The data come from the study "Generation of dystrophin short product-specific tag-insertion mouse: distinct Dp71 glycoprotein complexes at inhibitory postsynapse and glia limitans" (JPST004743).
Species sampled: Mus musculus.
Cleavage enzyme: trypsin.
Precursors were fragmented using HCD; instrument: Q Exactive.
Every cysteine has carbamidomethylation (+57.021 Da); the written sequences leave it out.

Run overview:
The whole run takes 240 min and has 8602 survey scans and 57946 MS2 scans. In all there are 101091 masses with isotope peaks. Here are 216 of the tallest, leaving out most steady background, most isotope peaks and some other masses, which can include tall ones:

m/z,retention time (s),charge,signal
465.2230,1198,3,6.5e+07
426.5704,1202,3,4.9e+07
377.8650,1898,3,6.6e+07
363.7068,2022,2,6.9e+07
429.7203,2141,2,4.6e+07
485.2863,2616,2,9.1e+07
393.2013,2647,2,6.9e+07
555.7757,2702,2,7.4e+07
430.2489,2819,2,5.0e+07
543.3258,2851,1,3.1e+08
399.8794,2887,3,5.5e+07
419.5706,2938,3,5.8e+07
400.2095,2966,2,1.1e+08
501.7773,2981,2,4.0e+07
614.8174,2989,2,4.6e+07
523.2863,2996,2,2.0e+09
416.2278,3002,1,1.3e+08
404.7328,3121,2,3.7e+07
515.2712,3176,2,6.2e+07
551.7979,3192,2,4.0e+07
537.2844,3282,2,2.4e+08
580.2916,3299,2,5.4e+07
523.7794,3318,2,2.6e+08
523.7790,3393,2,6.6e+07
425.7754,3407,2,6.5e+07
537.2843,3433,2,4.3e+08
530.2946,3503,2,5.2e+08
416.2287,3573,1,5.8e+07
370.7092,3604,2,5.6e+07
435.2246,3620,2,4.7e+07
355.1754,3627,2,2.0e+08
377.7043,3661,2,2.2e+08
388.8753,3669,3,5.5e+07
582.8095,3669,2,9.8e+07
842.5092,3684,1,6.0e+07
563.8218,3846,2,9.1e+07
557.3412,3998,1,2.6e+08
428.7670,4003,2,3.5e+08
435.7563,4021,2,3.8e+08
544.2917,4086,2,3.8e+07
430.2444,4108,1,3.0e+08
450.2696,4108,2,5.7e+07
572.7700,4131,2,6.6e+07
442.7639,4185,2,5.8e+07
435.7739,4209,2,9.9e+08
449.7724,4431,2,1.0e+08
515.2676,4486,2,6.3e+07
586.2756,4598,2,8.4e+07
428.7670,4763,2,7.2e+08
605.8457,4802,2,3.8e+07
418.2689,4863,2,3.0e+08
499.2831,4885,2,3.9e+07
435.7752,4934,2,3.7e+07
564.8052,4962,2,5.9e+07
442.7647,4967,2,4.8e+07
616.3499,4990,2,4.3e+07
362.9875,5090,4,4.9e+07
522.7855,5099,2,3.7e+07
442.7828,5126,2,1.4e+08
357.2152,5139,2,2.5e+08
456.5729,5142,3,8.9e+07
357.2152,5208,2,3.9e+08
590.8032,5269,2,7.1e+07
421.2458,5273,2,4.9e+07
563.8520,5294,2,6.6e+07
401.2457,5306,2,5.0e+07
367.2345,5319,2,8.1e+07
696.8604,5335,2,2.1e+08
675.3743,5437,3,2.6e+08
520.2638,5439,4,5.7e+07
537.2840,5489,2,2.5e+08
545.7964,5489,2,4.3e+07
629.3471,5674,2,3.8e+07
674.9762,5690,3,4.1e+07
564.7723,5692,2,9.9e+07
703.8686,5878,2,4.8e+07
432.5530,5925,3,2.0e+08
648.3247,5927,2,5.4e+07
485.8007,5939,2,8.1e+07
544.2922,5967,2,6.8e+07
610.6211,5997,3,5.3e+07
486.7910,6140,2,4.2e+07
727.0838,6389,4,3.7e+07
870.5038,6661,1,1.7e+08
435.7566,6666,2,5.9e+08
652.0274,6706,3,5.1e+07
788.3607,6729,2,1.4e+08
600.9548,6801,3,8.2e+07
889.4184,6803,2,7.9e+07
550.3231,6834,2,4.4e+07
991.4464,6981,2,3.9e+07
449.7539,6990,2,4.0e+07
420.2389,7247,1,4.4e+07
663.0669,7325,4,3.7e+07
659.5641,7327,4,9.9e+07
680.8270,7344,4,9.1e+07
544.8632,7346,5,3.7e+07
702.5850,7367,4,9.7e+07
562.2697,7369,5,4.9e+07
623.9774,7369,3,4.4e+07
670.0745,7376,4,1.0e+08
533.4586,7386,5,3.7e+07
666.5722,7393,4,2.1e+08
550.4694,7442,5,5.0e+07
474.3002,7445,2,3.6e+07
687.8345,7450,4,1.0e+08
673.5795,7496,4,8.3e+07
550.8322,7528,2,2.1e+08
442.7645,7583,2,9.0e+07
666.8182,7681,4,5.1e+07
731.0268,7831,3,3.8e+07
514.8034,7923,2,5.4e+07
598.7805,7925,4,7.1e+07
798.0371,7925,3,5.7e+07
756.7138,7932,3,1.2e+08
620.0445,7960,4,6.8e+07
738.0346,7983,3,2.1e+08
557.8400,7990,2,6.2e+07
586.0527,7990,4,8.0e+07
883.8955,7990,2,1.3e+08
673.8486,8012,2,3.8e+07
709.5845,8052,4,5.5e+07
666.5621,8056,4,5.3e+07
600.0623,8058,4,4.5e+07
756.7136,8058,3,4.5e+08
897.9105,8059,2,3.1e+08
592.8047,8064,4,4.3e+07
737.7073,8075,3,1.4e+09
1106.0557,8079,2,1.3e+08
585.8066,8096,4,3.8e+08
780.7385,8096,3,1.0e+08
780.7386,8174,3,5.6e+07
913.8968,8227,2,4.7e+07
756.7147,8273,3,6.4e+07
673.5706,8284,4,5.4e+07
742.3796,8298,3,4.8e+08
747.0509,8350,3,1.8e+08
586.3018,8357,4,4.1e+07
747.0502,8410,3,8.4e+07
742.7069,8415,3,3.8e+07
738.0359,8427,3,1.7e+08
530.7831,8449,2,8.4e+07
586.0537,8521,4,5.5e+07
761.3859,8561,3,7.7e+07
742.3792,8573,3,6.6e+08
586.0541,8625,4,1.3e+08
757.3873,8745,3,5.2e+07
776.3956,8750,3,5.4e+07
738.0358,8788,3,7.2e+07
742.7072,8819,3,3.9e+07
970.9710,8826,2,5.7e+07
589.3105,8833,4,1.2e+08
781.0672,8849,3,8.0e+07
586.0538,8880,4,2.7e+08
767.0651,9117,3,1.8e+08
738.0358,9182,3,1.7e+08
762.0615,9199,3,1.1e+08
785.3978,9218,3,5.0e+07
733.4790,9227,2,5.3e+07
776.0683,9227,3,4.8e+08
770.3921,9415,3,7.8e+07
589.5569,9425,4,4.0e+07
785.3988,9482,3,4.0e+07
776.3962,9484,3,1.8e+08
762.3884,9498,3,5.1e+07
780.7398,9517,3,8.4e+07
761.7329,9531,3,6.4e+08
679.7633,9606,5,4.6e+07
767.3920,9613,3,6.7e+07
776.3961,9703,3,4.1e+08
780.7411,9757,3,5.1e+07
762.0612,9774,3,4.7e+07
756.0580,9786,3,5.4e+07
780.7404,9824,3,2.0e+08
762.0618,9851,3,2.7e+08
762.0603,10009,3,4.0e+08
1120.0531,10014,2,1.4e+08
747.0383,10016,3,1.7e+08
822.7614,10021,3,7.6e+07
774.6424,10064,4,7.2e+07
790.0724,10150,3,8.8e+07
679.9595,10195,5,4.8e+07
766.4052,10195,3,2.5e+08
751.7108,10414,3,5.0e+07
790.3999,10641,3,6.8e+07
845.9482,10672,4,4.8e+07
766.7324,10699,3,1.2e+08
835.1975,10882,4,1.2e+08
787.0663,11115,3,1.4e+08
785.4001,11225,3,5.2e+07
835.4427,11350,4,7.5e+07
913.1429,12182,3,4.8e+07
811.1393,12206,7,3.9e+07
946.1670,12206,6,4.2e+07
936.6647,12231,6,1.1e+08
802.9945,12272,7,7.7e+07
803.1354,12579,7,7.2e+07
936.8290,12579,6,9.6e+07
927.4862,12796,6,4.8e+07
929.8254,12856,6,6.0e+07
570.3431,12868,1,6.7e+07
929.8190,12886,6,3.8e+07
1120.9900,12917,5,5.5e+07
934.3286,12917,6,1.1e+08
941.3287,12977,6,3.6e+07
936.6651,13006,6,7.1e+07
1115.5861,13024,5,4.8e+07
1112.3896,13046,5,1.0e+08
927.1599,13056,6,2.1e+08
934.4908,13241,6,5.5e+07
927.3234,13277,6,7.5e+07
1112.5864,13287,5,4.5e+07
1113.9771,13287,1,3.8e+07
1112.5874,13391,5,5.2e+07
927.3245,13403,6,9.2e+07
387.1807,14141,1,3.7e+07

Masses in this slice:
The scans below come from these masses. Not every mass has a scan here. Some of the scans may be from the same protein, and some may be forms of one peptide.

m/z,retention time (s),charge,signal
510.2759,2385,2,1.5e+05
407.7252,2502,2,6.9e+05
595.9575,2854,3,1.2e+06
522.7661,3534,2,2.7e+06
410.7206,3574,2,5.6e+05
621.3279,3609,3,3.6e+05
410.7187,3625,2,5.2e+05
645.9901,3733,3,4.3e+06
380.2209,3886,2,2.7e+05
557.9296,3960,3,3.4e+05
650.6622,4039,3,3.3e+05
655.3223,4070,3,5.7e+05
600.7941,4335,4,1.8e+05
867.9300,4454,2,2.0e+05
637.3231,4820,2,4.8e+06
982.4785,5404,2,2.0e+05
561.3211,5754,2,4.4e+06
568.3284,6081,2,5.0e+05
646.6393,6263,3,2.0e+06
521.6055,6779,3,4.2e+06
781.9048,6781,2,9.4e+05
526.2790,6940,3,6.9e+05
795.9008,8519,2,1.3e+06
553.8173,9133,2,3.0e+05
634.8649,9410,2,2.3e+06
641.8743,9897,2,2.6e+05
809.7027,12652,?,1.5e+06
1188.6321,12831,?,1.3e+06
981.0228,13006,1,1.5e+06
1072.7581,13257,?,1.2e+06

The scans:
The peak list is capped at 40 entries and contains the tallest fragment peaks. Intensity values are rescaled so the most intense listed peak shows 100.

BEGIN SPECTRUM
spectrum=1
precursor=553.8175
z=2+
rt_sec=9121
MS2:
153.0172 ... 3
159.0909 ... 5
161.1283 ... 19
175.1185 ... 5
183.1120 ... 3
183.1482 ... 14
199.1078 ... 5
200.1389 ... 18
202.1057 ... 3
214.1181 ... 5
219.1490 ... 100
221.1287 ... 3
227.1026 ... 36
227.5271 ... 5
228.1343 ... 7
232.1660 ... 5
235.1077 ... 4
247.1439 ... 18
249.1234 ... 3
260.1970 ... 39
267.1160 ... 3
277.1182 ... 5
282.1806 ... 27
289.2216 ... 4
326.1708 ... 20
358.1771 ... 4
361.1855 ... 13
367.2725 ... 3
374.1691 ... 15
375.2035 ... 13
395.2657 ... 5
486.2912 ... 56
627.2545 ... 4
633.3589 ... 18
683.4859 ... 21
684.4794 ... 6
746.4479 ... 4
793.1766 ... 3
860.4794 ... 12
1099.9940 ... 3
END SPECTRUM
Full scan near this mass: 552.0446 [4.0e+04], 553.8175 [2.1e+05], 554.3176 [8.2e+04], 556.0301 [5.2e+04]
Peak assignments: no ion series assigned
Top hit: no reliable match

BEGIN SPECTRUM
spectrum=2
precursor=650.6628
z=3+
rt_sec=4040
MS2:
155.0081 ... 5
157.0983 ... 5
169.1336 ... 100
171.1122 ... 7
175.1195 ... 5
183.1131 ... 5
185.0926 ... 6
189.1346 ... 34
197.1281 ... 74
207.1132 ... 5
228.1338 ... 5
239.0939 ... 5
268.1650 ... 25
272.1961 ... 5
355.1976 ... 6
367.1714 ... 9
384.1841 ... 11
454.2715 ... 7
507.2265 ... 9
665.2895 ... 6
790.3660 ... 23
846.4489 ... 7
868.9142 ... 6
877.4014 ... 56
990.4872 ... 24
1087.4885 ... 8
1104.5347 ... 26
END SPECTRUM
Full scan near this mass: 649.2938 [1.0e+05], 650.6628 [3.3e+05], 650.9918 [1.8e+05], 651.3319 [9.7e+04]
Peak assignments:
ion	m/z
y1	189.13
y8	790.37
y9	877.40
y10	990.49
y11	1104.53
b2	197.13
b5	454.27
b9	846.45
y3-NH3	384.18
y11-NH3	1087.49
y18-NH3^2	868.91
a2	169.13
int. SP-CO	157.10
int. VA	171.11
int. SP	185.09
int. NI	228.13
int. PVA	268.17
int. PVAS	355.20
Top hit: VPVASPSAHNISSSSGAPDR(me)
Match confidence: outside chance, 25%
Other contenders: VPVASPSAHNISSSSGAPD(me)R [outside chance, 10%]
The site of the modification is ambiguous.

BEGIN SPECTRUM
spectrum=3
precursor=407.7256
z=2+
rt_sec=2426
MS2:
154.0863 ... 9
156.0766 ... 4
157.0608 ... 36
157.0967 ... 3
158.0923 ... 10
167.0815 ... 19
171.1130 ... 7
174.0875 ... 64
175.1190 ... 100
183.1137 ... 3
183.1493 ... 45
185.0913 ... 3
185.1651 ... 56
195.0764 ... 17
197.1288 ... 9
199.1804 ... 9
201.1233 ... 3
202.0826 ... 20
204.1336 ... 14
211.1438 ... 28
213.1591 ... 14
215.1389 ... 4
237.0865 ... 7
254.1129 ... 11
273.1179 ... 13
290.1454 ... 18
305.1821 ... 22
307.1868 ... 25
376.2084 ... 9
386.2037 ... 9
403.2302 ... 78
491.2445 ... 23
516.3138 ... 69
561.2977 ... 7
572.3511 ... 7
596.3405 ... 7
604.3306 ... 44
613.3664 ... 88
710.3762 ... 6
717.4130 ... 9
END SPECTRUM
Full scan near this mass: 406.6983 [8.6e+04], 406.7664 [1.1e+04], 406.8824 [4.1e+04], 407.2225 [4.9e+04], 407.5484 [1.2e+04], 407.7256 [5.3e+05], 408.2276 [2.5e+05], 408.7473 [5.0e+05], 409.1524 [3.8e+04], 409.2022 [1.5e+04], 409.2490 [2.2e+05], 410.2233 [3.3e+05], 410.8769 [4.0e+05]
Peak assignments:
ion	m/z
y1	175.12
y2	290.15
y3	403.23
y4	516.31
y5	613.37
y5^2	307.19
b2	202.08
y1-NH3	158.09
y2-NH3	273.12
y3-NH3	386.20
y5-NH3	596.34
a2	174.09
int. SP-CO	157.10
int. SP-H2O	167.08
int. PL-CO	183.15
int. SP	185.09
int. PL	211.14
Top hit: NSPLLDR
Match confidence: secure, 99%

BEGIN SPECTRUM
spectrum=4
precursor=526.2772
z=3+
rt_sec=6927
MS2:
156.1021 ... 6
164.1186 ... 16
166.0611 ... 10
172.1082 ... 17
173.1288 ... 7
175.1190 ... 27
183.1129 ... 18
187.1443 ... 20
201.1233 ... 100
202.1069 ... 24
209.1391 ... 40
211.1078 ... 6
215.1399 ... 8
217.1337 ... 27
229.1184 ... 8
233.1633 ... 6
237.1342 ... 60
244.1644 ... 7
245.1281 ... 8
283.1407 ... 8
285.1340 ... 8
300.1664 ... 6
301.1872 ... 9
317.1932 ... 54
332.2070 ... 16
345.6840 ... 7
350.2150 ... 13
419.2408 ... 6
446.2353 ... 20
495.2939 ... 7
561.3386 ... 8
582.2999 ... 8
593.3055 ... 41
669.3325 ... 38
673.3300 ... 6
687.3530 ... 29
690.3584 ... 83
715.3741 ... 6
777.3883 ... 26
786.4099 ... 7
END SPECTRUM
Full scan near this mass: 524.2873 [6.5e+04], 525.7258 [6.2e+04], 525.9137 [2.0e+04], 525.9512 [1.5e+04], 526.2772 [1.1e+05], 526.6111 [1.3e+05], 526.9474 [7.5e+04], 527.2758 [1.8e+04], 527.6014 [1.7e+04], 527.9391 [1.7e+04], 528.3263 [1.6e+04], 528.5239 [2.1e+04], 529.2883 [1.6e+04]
Peak assignments:
ion	m/z
y2	317.19
y3	446.24
y4	593.31
y5	690.36
y5^2	345.68
y6	777.39
b2	237.13
b3	350.22
b6	687.35
y1-NH3	172.11
y2-NH3	300.17
y5-NH3	673.33
b3-H2O	332.21
b4-H2O	419.24
b5-H2O	582.30
b6-H2O	669.33
a2	209.14
int. IS-CO	173.13
int. IS-H2O	183.11
int. IS	201.12
int. PF-CO	217.13
int. PF	245.13
Top hit: HVISYSLSPFEQR(me)
Match confidence: favoured, 75%

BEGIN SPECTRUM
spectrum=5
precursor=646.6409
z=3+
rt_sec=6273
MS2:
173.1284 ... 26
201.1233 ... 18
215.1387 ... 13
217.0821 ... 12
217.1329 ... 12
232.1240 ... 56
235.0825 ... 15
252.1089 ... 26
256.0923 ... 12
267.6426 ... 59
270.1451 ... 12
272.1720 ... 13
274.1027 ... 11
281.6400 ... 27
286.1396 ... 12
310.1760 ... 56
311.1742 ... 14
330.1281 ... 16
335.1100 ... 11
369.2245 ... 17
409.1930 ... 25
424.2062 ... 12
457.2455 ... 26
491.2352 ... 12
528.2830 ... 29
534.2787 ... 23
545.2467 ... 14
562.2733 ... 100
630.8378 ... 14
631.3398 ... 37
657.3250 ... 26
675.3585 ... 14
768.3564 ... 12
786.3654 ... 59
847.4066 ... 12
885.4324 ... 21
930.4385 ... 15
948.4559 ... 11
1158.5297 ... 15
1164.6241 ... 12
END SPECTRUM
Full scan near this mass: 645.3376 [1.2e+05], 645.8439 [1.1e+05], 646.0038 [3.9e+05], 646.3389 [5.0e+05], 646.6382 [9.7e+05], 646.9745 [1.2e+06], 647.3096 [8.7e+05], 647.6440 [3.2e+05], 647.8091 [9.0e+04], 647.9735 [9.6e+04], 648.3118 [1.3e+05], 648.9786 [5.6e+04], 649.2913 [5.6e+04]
Peak assignments: no ion series assigned
Top hit: no confident match

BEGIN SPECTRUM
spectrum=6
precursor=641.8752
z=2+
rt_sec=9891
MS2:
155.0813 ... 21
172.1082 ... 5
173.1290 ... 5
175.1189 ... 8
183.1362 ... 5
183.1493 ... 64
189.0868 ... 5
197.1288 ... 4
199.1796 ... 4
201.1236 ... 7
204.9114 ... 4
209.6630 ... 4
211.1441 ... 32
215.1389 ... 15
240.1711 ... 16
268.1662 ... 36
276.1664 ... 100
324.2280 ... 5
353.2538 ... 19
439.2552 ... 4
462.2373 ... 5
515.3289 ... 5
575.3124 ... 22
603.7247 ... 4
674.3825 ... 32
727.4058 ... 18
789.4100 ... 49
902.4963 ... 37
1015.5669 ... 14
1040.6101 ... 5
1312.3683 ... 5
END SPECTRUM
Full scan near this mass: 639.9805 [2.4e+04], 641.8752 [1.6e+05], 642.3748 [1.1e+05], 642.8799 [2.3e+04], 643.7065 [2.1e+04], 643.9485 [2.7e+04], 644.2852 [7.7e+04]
Peak assignments:
ion	m/z
y2	276.17
y4	462.24
y5	575.31
y6	674.38
y7	789.41
y8	902.50
y9	1015.57
b3	268.17
y1-NH3	172.11
a3	240.17
int. GP	155.08
int. PL-CO	183.15
int. PL	211.14
int. PLL	324.23
int. PLLD	439.26
Top hit: LGPLLDVLADSR(me)
Match confidence: favoured, 75%

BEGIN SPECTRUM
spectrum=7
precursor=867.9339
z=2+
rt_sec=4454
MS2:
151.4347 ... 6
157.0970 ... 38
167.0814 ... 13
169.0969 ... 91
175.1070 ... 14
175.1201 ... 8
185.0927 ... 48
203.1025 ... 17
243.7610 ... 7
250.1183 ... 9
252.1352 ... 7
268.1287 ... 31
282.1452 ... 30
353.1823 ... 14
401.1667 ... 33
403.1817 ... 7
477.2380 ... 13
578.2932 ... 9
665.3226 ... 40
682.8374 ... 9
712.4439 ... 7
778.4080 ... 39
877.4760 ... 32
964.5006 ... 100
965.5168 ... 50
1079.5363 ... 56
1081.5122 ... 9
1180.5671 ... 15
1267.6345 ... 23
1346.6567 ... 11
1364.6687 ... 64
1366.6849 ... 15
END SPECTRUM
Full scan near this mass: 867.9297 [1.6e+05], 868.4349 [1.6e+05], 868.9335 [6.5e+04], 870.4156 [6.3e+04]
Peak assignments:
ion	m/z
y1	175.12
y4	477.24
y5	578.29
y6	665.32
y7	778.41
y8	877.48
y9	964.50
y10	1079.54
y11	1180.57
y12	1267.63
y13	1364.67
y13^2	682.84
b2	203.10
y13-H2O	1346.66
b2-H2O	185.09
b3-H2O	282.15
b4-H2O	353.18
a2	175.11
int. PA	169.10
int. PSTN(deam)	401.17
int. TN(deam)SV	403.18
Top hit: TTPAPSTN(deam)SVLSTSTNR
Match confidence: secure, 99%

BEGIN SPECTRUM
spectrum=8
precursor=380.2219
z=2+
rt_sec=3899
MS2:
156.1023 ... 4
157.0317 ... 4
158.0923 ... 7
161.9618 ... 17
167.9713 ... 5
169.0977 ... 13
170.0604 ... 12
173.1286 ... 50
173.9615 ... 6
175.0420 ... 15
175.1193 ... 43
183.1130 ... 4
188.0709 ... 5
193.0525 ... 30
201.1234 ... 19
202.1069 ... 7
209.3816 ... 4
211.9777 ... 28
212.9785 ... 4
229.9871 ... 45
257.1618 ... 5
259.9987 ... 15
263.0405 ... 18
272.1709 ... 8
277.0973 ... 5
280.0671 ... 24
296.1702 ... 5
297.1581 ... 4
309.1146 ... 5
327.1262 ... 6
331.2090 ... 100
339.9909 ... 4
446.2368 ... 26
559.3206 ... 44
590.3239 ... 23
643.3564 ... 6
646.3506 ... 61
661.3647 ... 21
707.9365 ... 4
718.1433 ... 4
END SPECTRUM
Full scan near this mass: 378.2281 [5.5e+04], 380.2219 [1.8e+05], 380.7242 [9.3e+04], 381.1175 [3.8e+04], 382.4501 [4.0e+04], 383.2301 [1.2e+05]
Peak assignments:
ion	m/z
y1	175.12
y3	331.21
y4	446.24
y5	559.32
y6	646.35
b2	201.12
y1-NH3	158.09
y2-NH3	257.16
b2-H2O	183.11
a2	173.13
Top hit: LSLN(deam)GVR
Match confidence: secure, 99%

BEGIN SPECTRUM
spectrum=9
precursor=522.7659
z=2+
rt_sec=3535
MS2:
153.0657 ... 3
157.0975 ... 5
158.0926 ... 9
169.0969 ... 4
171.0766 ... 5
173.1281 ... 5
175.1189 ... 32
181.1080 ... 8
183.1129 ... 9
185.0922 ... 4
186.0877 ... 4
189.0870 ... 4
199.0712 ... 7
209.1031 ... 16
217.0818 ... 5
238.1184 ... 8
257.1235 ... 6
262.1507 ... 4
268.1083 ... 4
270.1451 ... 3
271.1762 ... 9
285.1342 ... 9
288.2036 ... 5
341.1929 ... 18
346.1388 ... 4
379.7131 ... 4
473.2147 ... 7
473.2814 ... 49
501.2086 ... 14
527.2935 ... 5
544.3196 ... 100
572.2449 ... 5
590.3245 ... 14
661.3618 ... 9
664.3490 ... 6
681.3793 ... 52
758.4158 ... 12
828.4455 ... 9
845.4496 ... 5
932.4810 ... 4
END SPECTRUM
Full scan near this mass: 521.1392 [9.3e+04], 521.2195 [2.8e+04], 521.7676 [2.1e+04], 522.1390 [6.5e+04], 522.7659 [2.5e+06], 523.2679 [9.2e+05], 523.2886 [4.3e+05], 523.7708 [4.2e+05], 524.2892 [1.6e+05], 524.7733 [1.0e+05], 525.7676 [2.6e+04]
Peak assignments:
ion	m/z
y1	175.12
y2	288.20
y4	473.28
y5	544.32
y6	681.38
y6^2	341.19
y7	828.45
b2	217.08
b4	501.21
b5	572.24
y1-NH3	158.09
y2-NH3	271.18
y5-NH3	527.29
y6-NH3	664.35
b2-H2O	199.07
b3-H2O	346.14
a2	189.09
a4	473.21
int. HA-CO	181.11
int. GQ	186.09
int. HA	209.10
int. AGQ	257.12
int. FH	285.13
Top hit: (fo)-STFHAGQLR
Match confidence: probable, 85%

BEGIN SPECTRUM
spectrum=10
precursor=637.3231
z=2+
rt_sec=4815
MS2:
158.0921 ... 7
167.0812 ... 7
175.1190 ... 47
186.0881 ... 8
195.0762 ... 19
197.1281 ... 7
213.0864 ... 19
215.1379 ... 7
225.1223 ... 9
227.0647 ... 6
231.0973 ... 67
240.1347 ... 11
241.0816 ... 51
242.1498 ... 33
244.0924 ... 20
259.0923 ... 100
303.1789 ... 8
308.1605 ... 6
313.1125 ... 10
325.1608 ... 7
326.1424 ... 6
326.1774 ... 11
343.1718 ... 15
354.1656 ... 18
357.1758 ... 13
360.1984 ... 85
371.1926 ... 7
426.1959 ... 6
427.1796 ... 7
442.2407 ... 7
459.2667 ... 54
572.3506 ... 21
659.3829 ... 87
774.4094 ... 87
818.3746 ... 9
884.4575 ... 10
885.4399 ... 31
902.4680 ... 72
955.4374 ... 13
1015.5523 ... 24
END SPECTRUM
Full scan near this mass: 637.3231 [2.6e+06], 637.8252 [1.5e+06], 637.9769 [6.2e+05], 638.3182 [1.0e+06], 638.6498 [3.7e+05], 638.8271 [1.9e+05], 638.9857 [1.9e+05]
Peak assignments:
ion	m/z
y1	175.12
y2	303.18
y3	360.20
y4	459.27
y5	572.35
y6	659.38
y7	774.41
y8	902.47
y9	1015.55
b2	259.09
y1-NH3	158.09
y3-NH3	343.17
y4-NH3	442.24
y8-H2O	884.46
y8-NH3	885.44
b2-H2O	241.08
b3-H2O	354.17
a2	231.10
int. GQ	186.09
int. IQ	242.15
int. QD	244.09
int. IQD	357.18
int. EIQ	371.19
Top hit: EEIQDSLVGQR
Match confidence: secure, 99%

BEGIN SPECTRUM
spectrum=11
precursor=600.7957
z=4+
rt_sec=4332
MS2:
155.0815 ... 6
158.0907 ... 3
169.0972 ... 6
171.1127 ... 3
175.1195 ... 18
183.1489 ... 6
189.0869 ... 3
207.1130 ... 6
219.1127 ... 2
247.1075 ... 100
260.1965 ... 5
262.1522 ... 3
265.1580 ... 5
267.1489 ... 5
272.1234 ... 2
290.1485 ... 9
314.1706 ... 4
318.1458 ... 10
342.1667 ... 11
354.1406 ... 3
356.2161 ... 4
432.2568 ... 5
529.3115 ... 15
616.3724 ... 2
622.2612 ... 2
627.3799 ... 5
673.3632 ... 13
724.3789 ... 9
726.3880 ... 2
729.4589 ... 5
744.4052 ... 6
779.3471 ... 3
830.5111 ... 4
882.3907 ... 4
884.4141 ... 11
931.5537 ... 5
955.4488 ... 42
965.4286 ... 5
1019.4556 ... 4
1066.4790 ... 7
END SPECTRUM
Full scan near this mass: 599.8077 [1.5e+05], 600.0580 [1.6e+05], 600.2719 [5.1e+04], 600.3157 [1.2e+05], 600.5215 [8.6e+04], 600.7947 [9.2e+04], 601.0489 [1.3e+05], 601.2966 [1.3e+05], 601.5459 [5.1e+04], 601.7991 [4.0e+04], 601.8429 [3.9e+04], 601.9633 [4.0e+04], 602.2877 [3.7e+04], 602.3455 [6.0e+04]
Peak assignments:
ion	m/z
y1	175.12
y2	262.15
y4	432.26
y5	529.31
y5^2	265.16
y7	673.36
y8	744.41
b3	354.14
b9	882.39
b10	1019.46
b16^2	779.35
y1-NH3	158.09
y8-H2O	726.39
b19-NH3^2	884.41
a2	189.09
Top hit: SEHTN(deam)GAALHPDASPAVAGSPAVSR
Match confidence: favoured, 80%

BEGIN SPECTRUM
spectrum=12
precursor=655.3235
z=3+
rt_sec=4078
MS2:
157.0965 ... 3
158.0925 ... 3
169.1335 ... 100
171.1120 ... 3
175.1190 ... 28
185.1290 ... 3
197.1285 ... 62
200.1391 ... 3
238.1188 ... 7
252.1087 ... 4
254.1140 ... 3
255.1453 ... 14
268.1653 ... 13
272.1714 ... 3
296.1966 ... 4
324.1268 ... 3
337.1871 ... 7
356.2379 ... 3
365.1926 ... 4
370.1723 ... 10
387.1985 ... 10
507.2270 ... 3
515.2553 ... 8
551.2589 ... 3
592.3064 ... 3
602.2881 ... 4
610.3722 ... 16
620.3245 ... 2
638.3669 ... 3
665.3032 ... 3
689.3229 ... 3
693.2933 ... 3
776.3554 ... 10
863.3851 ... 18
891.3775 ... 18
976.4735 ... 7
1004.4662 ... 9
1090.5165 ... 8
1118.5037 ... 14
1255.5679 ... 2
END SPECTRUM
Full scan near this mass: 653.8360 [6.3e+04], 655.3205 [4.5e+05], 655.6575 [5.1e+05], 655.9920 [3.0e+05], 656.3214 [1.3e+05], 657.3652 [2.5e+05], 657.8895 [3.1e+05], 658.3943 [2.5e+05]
Peak assignments:
ion	m/z
y1	175.12
y3	387.20
y5	515.26
y6	602.29
y7	689.32
y8	776.36
y9	891.38
y10	1004.47
y11	1118.50
y12	1255.57
b2	197.13
b3	296.20
y1-NH3	158.09
y3-NH3	370.17
a2	169.13
int. VA	171.11
int. HN	252.11
int. PVA	268.17
int. HNI	365.19
int. PSAHN	507.23
Top hit: VPVASPSAHNIS(fo)SSSGAPDR
Match confidence: favoured, 65%
Other contenders: VPVAS(fo)PSAHNISSSSGAPDR [outside chance, 10%]; VPVASPS(fo)AHNISSSSGAPDR [outside chance, 10%]
The site of the modification is ambiguous.

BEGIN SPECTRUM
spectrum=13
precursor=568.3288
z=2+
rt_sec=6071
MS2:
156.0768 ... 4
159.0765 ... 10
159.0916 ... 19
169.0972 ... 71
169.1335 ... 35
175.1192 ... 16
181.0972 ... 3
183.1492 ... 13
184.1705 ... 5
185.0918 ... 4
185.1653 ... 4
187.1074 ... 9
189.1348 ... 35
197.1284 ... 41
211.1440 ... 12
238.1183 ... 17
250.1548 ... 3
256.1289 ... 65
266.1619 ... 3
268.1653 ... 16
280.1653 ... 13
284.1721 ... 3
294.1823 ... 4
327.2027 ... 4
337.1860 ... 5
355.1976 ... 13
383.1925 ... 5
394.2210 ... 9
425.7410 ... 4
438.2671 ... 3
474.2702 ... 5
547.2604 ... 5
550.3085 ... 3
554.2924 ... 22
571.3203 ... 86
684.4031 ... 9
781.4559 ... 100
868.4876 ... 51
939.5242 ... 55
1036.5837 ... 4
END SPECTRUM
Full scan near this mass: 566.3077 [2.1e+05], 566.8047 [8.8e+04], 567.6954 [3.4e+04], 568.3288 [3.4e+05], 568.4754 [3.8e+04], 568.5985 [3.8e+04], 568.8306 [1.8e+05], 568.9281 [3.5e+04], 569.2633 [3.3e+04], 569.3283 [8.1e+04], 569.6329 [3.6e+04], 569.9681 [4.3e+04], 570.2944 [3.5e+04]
Peak assignments:
ion	m/z
y1	175.12
y4	474.27
y5	571.32
y6	684.40
y7	781.46
y8	868.49
y9	939.52
y10	1036.58
b2	197.13
b3	268.17
b4	355.20
y5-NH3	554.29
y8-H2O^2	425.74
b3-H2O	250.15
b4-H2O	337.19
a2	169.13
a4	327.20
int. AS	159.08
int. PA	169.10
int. PL-CO	183.15
int. SP	185.09
int. PL	211.14
int. PAS-H2O	238.12
int. PAS	256.13
Top hit: VPASPLPGLD(me)R
Match confidence: uncertain, 55%
Other contenders: VPASPLPGLDR(me) [outside chance, 35%]
The site of the modification is ambiguous.

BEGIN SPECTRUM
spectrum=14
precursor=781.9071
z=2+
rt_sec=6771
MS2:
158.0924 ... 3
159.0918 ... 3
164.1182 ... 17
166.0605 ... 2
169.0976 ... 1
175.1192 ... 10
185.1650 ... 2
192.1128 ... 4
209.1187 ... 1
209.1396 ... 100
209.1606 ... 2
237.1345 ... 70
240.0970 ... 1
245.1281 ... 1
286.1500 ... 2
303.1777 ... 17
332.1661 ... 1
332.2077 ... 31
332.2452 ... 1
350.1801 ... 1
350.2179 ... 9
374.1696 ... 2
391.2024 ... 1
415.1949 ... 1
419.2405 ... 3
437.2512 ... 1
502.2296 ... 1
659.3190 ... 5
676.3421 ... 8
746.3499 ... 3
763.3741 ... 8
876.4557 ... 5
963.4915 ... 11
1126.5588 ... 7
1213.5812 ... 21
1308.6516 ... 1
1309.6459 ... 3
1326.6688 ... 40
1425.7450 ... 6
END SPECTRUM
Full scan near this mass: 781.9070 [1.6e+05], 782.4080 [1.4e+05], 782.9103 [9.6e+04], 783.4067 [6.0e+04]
Peak assignments:
ion	m/z
y1	175.12
y2	303.18
y5	676.34
y6	763.37
y7	876.46
y8	963.49
y9	1126.56
y10	1213.58
y11	1326.67
y12	1425.75
b2	237.13
b3	350.22
b4	437.25
y1-NH3	158.09
y2-NH3	286.15
y3-NH3	415.19
y5-NH3	659.32
y6-NH3	746.35
y11-H2O	1308.65
y11-NH3	1309.65
b3-H2O	332.21
b4-H2O	419.24
a2	209.14
int. PF	245.13
int. PFE	374.17
int. PFEQ	502.23
Top hit: HVISYSLSPFEQR
Match confidence: secure, 99%

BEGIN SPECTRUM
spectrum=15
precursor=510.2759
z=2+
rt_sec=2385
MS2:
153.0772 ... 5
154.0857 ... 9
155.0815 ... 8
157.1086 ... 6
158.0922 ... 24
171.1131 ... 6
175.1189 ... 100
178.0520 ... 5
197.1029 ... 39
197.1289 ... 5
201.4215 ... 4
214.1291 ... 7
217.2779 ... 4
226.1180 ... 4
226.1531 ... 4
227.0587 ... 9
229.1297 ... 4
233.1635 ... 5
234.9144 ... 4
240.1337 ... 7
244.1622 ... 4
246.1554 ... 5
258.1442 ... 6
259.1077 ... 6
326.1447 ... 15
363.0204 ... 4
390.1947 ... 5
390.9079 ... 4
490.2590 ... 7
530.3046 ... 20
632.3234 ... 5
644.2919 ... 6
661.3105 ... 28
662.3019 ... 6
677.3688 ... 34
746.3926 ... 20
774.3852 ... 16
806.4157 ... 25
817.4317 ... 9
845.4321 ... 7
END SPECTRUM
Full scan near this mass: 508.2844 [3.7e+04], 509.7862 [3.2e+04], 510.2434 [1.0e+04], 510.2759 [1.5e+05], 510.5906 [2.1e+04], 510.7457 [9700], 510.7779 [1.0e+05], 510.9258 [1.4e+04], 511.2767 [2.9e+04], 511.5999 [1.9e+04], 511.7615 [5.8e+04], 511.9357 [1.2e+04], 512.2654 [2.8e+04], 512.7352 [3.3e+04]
Peak assignments:
ion	m/z
y1	175.12
y2	246.16
y5	530.30
y6	677.37
y7	806.42
b2	214.13
b6	661.31
b7	774.39
b8	845.43
y1-H2O	157.11
y1-NH3	158.09
y2-NH3	229.13
b2-NH3	197.10
b3-NH3	326.14
a7	746.39
a8	817.43
Top hit: GREFGNLAR
Match confidence: secure, 99%

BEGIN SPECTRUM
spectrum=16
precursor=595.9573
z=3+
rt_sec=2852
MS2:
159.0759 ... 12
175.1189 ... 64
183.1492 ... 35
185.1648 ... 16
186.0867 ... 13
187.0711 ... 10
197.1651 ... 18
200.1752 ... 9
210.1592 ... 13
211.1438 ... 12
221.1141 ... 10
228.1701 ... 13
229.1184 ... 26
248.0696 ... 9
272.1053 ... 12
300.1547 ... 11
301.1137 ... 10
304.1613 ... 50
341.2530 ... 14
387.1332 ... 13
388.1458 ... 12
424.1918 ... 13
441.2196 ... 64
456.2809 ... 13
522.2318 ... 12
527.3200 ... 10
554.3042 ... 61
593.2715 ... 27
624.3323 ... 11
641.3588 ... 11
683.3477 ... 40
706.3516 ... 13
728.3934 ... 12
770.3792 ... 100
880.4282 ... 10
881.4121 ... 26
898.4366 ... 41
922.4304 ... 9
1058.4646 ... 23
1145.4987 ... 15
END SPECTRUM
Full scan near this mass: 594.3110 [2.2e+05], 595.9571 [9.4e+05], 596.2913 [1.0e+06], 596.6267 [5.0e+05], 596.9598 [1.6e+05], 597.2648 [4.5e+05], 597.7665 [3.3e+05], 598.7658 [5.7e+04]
Peak assignments:
ion	m/z
y1	175.12
y2	304.16
y3	441.22
y3^2	221.11
y4	554.30
y5	683.35
y6	770.38
y7	898.44
y8	1058.46
y9	1145.50
b2	228.17
b3	341.25
b4	456.28
b5	527.32
b6	641.36
b7	728.39
y3-NH3	424.19
y7-H2O	880.43
y7-NH3	881.41
b2-H2O	210.16
b2-NH3	211.14
b6-NH3	624.33
a2	200.18
int. DA-CO	159.08
int. AN	186.09
int. DA	187.07
int. LD	229.12
int. SC	248.07
int. LDA	300.15
int. DAN	301.11
int. DANS	388.15
Top hit: KVLDANSCQSELHER
Match confidence: secure, 99%

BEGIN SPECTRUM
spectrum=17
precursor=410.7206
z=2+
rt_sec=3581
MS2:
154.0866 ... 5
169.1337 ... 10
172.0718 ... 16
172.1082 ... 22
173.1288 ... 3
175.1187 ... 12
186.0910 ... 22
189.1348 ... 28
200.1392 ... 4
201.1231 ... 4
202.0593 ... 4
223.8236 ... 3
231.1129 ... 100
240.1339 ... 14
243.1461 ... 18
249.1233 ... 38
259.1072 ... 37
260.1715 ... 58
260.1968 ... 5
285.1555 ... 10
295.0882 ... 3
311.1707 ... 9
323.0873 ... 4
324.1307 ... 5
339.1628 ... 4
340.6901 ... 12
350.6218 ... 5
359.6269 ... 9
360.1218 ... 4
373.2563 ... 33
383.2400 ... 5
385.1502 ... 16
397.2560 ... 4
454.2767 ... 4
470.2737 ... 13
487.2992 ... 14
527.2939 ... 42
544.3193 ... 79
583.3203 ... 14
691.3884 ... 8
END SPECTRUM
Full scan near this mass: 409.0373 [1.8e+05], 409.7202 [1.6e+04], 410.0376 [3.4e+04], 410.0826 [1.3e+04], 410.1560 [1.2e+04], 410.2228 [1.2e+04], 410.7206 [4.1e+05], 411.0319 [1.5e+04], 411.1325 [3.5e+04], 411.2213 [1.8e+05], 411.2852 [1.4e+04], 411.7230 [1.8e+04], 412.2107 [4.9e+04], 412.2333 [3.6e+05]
Peak assignments:
ion	m/z
y1	189.13
y2	260.17
y3	373.26
y4	487.30
y5	544.32
y6	691.39
y1-NH3	172.11
y2-NH3	243.15
y4-NH3	470.27
y5-NH3	527.29
b2-H2O	259.11
a2	249.12
int. GN	172.07
int. GNL	285.16
Top hit: EFGNLAR(me)
Match confidence: probable, 90%

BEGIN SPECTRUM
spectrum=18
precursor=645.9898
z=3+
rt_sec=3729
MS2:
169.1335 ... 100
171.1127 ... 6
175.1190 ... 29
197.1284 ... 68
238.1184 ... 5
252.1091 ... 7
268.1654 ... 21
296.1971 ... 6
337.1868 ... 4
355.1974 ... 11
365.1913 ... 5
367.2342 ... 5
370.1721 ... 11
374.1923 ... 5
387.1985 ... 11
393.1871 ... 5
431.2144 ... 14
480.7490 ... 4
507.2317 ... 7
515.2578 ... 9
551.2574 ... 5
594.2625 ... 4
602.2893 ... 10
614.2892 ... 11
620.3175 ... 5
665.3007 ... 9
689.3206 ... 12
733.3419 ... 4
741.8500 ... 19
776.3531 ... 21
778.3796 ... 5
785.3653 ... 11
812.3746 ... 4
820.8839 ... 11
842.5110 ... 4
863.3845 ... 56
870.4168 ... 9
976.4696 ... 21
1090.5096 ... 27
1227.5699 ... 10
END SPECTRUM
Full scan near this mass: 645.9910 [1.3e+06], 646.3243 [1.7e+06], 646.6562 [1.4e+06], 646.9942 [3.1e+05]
Peak assignments:
ion	m/z
y1	175.12
y3	387.20
y5	515.26
y6	602.29
y7	689.32
y8	776.35
y9	863.38
y10	976.47
y11	1090.51
y12	1227.57
y12^2	614.29
y15^2	741.85
y16^2	785.37
y17^2	820.88
y18^2	870.42
b2	197.13
b3	296.20
b4	367.23
b10^2	480.75
y3-NH3	370.17
y15-NH3^2	733.34
y17-NH3^2	812.37
a2	169.13
int. VA	171.11
int. HN	252.11
int. PVA	268.17
int. PVAS	355.20
int. HNI	365.19
int. PSAH	393.19
int. PSAHN	507.23
int. PSAHNI	620.32
Top hit: VPVASPSAHNISSSSGAPDR
Match confidence: secure, 99%

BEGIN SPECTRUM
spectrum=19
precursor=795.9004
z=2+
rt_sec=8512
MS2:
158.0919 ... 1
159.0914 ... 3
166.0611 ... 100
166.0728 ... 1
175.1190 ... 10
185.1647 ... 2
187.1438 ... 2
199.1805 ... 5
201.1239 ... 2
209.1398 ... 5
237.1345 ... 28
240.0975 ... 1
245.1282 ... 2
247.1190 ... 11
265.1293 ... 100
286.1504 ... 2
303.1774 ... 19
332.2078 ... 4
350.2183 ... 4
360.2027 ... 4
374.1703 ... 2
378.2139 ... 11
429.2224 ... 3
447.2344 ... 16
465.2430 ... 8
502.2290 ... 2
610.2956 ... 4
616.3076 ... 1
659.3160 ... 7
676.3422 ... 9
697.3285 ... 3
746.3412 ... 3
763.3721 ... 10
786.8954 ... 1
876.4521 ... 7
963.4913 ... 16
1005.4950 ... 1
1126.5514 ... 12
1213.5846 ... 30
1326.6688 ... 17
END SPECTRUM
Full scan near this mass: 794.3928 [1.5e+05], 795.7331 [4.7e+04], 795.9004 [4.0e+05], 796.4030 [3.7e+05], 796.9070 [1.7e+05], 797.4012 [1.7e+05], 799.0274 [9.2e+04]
Compared with scan 14, the neutral mass is about 27.99 Da heavier. The peaks in common include scan 14's y2, y5, y6, y7, y8, y9, y10 and y11. Shifted by that mass: scan 14's b2 to 265.13, b3 to 378.21, b4 to 465.24.
Peak assignments:
ion	m/z
y1	175.12
y2	303.18
y5	676.34
y6	763.37
y7	876.45
y8	963.49
y9	1126.55
y10	1213.58
y11	1326.67
b1	166.06
b2	265.13
b3	378.21
b4	465.24
y1-NH3	158.09
y2-NH3	286.15
y5-NH3	659.32
y6-NH3	746.34
b2-H2O	247.12
b3-H2O	360.20
b4-H2O	447.23
b5-H2O	610.30
b6-H2O	697.33
a2	237.13
a3	350.22
precursor-H2O^2	786.90
int. IS	201.12
int. PF	245.13
int. PFE	374.17
int. PFEQ	502.23
Top hit: (fo)-HVISYSLSPFEQR
Match confidence: probable, 90%

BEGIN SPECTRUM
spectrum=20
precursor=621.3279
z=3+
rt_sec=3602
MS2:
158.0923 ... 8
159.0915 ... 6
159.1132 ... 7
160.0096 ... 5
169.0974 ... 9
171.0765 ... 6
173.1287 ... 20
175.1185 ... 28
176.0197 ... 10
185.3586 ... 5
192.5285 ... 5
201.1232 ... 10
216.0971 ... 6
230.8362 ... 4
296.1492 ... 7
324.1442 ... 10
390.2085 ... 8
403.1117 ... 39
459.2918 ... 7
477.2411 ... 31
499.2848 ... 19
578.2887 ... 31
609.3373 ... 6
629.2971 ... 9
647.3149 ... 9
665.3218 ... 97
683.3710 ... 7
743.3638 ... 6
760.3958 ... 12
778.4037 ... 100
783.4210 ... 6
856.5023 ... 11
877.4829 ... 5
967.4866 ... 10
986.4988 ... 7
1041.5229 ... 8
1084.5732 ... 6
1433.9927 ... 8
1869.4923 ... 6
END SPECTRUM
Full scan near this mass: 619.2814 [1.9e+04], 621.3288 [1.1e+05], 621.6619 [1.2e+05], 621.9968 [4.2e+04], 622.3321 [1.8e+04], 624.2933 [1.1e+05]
Relative to scan 7, the neutral mass is about 127.11 Da heavier. Recurring here: that scan's y1, y4, y5, y6 and y7.
Peak assignments:
ion	m/z
y1	175.12
y3	390.21
y4	477.24
y5	578.29
y6	665.32
y7	778.40
b5	499.28
b7	683.37
y1-NH3	158.09
y6-H2O	647.31
y7-H2O	760.40
b10-H2O	967.49
int. PA	169.10
int. LS-CO	173.13
int. LS	201.12
int. TN	216.10
Top hit: KTTPAPSTNSVLSTSTNR
Match confidence: secure, 99%

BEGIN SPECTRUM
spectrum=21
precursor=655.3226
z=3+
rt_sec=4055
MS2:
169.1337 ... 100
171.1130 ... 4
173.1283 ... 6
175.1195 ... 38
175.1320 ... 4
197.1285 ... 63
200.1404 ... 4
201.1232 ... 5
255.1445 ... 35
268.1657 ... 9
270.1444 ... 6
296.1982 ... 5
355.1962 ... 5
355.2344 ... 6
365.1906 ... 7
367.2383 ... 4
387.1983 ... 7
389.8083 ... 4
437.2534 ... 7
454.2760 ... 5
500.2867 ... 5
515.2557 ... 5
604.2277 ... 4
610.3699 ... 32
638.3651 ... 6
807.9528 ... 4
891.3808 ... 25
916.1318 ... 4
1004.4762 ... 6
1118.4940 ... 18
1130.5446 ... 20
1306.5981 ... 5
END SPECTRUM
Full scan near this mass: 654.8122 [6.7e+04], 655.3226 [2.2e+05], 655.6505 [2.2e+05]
Peak assignments:
ion	m/z
y1	175.12
y3	387.20
y5	515.26
y9	891.38
y10	1004.48
y11	1118.49
b2	197.13
b3	296.20
b4	367.24
a2	169.13
int. VA	171.11
int. PVA	268.17
int. PVAS	355.20
int. HNI	365.19
Top hit: VPVASPSAHNIS(fo)SSSGAPDR
Match confidence: outside chance, 10%
Other contenders: VPVASPSAHNISS(fo)SSGAPDR [outside chance, 10%]; VPVASPSAHNISSS(fo)SGAPDR [outside chance, 10%]; VPVASPSAHNISSSS(fo)GAPDR [outside chance, 10%]
The site of the modification is ambiguous.

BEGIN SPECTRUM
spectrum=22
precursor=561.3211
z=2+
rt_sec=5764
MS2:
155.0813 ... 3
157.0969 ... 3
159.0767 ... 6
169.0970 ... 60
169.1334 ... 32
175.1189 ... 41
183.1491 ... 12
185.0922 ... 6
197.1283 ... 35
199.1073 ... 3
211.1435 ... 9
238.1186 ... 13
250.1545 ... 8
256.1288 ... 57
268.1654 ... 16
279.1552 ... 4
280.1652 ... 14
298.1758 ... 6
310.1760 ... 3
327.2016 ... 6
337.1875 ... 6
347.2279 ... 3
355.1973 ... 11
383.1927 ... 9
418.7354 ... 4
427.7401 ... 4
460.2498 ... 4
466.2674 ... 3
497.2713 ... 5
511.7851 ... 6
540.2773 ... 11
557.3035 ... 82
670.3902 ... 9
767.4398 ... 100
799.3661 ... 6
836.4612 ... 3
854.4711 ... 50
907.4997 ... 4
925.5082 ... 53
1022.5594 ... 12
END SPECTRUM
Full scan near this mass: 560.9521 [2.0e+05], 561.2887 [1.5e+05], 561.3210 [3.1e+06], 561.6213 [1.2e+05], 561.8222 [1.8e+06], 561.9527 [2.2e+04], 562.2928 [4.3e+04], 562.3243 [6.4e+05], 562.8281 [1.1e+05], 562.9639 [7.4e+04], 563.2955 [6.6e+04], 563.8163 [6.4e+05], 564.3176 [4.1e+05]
Peak assignments:
ion	m/z
y1	175.12
y4	460.25
y5	557.30
y5^2	279.16
y6	670.39
y7	767.44
y8	854.47
y8^2	427.74
y9	925.51
y10	1022.56
y10^2	511.79
b2	197.13
b3	268.17
b4	355.20
y5-NH3	540.28
y8-H2O	836.46
y8-H2O^2	418.74
y9-H2O	907.50
b3-H2O	250.15
b4-H2O	337.19
a2	169.13
a4	327.20
int. PG	155.08
int. SP-CO	157.10
int. AS	159.08
int. PA	169.10
int. PL-CO	183.15
int. SP	185.09
int. PL	211.14
int. PAS-H2O	238.12
int. PAS	256.13
int. SPL-H2O	280.17
int. SPL	298.18
int. PGLD	383.19
int. PASPL	466.27
Top hit: VPASPLPGLDR
Match confidence: secure, 99%

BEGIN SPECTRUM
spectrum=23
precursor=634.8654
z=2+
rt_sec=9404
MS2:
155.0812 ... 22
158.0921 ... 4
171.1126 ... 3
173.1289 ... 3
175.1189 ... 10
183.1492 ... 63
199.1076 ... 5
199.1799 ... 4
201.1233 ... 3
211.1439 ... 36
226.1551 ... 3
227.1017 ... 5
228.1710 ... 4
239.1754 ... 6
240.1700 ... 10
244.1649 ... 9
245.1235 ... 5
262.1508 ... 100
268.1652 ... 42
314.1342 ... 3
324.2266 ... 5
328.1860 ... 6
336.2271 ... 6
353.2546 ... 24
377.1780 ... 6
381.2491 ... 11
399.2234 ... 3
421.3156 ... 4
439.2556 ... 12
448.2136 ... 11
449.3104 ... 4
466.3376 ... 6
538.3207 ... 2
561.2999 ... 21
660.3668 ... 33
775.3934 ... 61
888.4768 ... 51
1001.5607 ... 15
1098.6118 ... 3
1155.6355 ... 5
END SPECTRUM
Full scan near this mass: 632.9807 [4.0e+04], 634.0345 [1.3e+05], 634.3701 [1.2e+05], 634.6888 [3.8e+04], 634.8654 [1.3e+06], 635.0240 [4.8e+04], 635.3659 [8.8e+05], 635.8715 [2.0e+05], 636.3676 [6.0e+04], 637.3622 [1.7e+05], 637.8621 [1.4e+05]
Peak assignments:
ion	m/z
y1	175.12
y2	262.15
y3	377.18
y4	448.21
y5	561.30
y6	660.37
y7	775.39
y8	888.48
y9	1001.56
y10	1098.61
y11	1155.64
b2	171.11
b3	268.17
b4	381.25
y1-NH3	158.09
y2-NH3	245.12
a3	240.17
a4	353.25
int. GP	155.08
int. PL-CO	183.15
int. PL	211.14
int. PLL	324.23
int. LDV	328.19
int. DVLA	399.22
int. PLLD	439.26
int. PLLDV	538.32
Top hit: LGPLLDVLADSR
Match confidence: secure, 99%

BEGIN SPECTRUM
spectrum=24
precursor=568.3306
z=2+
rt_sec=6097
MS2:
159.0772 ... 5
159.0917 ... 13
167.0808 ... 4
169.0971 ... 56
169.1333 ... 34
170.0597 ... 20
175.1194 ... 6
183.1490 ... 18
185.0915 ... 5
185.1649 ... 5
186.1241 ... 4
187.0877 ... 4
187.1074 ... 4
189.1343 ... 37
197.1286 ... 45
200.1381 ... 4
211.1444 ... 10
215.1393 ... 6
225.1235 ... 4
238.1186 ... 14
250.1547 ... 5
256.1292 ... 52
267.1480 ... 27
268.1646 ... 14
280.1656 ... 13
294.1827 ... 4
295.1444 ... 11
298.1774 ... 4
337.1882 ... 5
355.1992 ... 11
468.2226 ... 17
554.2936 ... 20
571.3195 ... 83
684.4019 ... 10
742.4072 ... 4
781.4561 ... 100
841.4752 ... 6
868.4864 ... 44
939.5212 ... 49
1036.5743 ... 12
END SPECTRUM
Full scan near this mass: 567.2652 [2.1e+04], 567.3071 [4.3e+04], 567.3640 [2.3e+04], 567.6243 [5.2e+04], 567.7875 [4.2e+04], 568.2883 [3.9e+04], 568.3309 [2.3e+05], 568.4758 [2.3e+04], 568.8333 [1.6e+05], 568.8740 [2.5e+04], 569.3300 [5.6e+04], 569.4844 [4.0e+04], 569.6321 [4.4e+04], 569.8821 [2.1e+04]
Relative to scan 22, the neutral mass is about 14.02 Da heavier. The peaks in common include that scan's b2, b3 and b4. Moved by the same mass: that scan's y1 to 189.13, y5 to 571.32, y6 to 684.40, y7 to 781.46, y8 to 868.49.
Peak assignments:
ion	m/z
y1	189.13
y5	571.32
y6	684.40
y7	781.46
y8	868.49
y9	939.52
y10	1036.57
b2	197.13
b3	268.16
b4	355.20
y5-NH3	554.29
b3-H2O	250.15
b4-H2O	337.19
a2	169.13
int. AS	159.08
int. SP-H2O	167.08
int. PA	169.10
int. PL-CO	183.15
int. SP	185.09
int. PL	211.14
int. PAS-H2O	238.12
int. PAS	256.13
int. SPL-H2O	280.17
int. SPL	298.18
Top hit: VPASPLPGLDR(me)
Match confidence: uncertain, 50%
Other contenders: VPASPLPGLD(me)R [outside chance, 35%]
The site of the modification is ambiguous.

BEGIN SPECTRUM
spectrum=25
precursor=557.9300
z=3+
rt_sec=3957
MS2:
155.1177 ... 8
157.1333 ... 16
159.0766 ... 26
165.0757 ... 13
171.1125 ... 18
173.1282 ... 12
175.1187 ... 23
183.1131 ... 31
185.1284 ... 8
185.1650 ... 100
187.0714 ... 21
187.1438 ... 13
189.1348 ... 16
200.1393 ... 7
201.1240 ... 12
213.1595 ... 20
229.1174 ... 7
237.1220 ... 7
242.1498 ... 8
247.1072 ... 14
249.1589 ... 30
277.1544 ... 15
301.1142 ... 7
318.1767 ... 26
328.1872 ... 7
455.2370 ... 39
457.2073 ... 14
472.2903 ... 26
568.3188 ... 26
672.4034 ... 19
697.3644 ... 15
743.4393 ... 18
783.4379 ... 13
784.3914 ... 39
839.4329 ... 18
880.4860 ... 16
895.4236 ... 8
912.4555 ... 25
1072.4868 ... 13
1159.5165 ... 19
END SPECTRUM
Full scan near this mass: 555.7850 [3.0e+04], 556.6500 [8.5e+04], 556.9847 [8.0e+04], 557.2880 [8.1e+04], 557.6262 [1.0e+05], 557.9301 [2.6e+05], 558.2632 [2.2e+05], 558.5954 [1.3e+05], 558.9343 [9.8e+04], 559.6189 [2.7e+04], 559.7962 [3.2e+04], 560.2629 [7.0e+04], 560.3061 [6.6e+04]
Peak assignments:
ion	m/z
y1	175.12
y2	318.18
y3	455.24
y4	568.32
y5	697.36
y6	784.39
y7	912.46
y8	1072.49
y9	1159.52
b2	213.16
b3	328.19
y7-NH3	895.42
a2	185.17
int. DA-CO	159.08
int. DA	187.07
int. LD-CO	201.12
int. LD	229.12
int. DAN	301.11
Top hit: VLDANSCQSELHE(me)R
Match confidence: uncertain, 60%
Other contenders: VLDANSCQSELHER(me) [outside chance, 30%]
The site of the modification is ambiguous.

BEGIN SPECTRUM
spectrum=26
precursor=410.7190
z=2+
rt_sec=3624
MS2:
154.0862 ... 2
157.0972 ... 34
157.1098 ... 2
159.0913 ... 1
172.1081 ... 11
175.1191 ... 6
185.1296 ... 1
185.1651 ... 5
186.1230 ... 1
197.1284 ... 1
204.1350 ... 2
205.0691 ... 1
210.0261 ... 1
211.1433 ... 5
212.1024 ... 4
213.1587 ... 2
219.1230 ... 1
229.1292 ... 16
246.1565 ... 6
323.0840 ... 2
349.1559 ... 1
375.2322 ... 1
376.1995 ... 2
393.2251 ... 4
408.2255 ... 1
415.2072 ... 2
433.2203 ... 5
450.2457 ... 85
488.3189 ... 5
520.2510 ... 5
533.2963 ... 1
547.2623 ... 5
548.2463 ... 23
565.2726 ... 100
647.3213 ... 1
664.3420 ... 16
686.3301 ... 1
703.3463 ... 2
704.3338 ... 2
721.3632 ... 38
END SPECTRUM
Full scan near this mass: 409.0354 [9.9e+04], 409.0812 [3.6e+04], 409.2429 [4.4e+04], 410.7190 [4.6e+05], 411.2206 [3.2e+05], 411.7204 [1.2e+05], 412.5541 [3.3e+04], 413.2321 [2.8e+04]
Peak assignments:
ion	m/z
y1	175.12
y3	450.25
y4	565.27
b2	185.13
y1-H2O	157.11
y3-NH3	433.22
y4-H2O	547.26
y4-NH3	548.25
Top hit: LAADFQR
Match confidence: probable, 85%

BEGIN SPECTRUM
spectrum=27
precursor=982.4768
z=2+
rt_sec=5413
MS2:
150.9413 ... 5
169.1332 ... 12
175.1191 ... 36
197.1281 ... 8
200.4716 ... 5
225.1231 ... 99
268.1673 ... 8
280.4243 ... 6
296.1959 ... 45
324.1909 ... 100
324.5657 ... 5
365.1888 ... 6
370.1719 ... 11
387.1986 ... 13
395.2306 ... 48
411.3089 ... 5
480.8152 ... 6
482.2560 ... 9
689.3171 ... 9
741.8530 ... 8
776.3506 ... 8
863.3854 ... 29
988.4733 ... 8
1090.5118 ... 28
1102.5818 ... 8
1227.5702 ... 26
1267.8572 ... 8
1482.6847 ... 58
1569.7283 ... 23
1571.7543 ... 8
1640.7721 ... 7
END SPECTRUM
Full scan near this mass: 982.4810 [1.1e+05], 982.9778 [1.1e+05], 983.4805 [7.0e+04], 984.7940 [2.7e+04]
Against scan 18, the neutral mass is about 27.99 Da heavier. Shared peaks include that scan's y1, y3, y7, y8, y9, y11, y12 and y15^2. Moved by the same mass: scan 18's b2 to 225.12, b3 to 324.19, b4 to 395.23.
Peak assignments:
ion	m/z
y1	175.12
y3	387.20
y7	689.32
y8	776.35
y9	863.39
y11	1090.51
y12	1227.57
y15	1482.68
y15^2	741.85
y16	1569.73
y17	1640.77
b2	225.12
b3	324.19
b4	395.23
b5	482.26
b10	988.47
y3-NH3	370.17
a2	197.13
a3	296.20
int. PVA	268.17
Top hit: (fo)-VPVASPSAHNISSSSGAPDR
Match confidence: probable, 90%

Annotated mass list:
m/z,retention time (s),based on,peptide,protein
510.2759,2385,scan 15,GREFGNLAR,Uqcrq
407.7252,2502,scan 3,NSPLLDR,Mark2
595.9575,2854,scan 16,KVLDANSCQSELHER,Mark2
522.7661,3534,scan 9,(fo)-STFHAGQLR,Mark2
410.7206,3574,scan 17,EFGNLAR(me),Uqcrq
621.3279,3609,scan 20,KTTPAPSTNSVLSTSTNR,Mark2
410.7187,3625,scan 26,LAADFQR,Ufl1
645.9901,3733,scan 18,VPVASPSAHNISSSSGAPDR,Mark2
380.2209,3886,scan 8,LSLN(deam)GVR,Mark2 (or a close relative)
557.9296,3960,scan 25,VLDANSCQSELHE(me)R (site uncertain),Mark2
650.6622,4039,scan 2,VPVASPSAHNISSSSGAPDR(me) (only a guess),"Mark2, if the peptide is right"
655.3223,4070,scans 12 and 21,VPVASPSAHNIS(fo)SSSGAPDR (site uncertain),Mark2
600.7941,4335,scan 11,SEHTN(deam)GAALHPDASPAVAGSPAVSR (uncertain),"Jph3, if the peptide is right"
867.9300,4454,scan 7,TTPAPSTN(deam)SVLSTSTNR,Mark2
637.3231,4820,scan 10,EEIQDSLVGQR,Mark2
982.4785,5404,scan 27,(fo)-VPVASPSAHNISSSSGAPDR,Mark2
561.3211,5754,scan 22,VPASPLPGLDR,Mark2
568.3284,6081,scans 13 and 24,VPASPLPGLD(me)R (site uncertain),Mark2
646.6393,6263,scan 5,unknown,-
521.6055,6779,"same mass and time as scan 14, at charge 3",HVISYSLSPFEQR,Uqcrq
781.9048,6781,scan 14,HVISYSLSPFEQR,Uqcrq
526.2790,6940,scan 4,HVISYSLSPFEQR(me) (uncertain),"Uqcrq, if the peptide is right"
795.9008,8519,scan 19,(fo)-HVISYSLSPFEQR,Uqcrq
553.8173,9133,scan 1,unknown,-
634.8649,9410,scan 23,LGPLLDVLADSR,Mogs
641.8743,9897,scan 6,LGPLLDVLADSR(me) (uncertain),"Mogs, if the peptide is right"
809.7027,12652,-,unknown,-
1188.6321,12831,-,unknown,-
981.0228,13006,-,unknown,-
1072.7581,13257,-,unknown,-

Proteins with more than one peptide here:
- Scans 3, 7, 8, 9, 10, 12, 13, 16, 18, 20, 22, 24, 25 and 27: 10 peptides of Serine/threonine-protein kinase MARK2 (Mark2, Q05512). These scans cover residues 340-350, 450-460, 462-479, 482-488, 562-581, 592-600, 704-718 and 746-752 of its 776 residues. 1 of the peptides could also come from a close relative. Scans 2 and 21 may belong here too.
- Scans 14, 15, 17 and 19: 3 peptides of Cytochrome b-c1 complex subunit 8 (Uqcrq, Q9CQ69). These scans cover residues 2-10 and 13-25 of its 82 residues. Scan 4 may belong here too.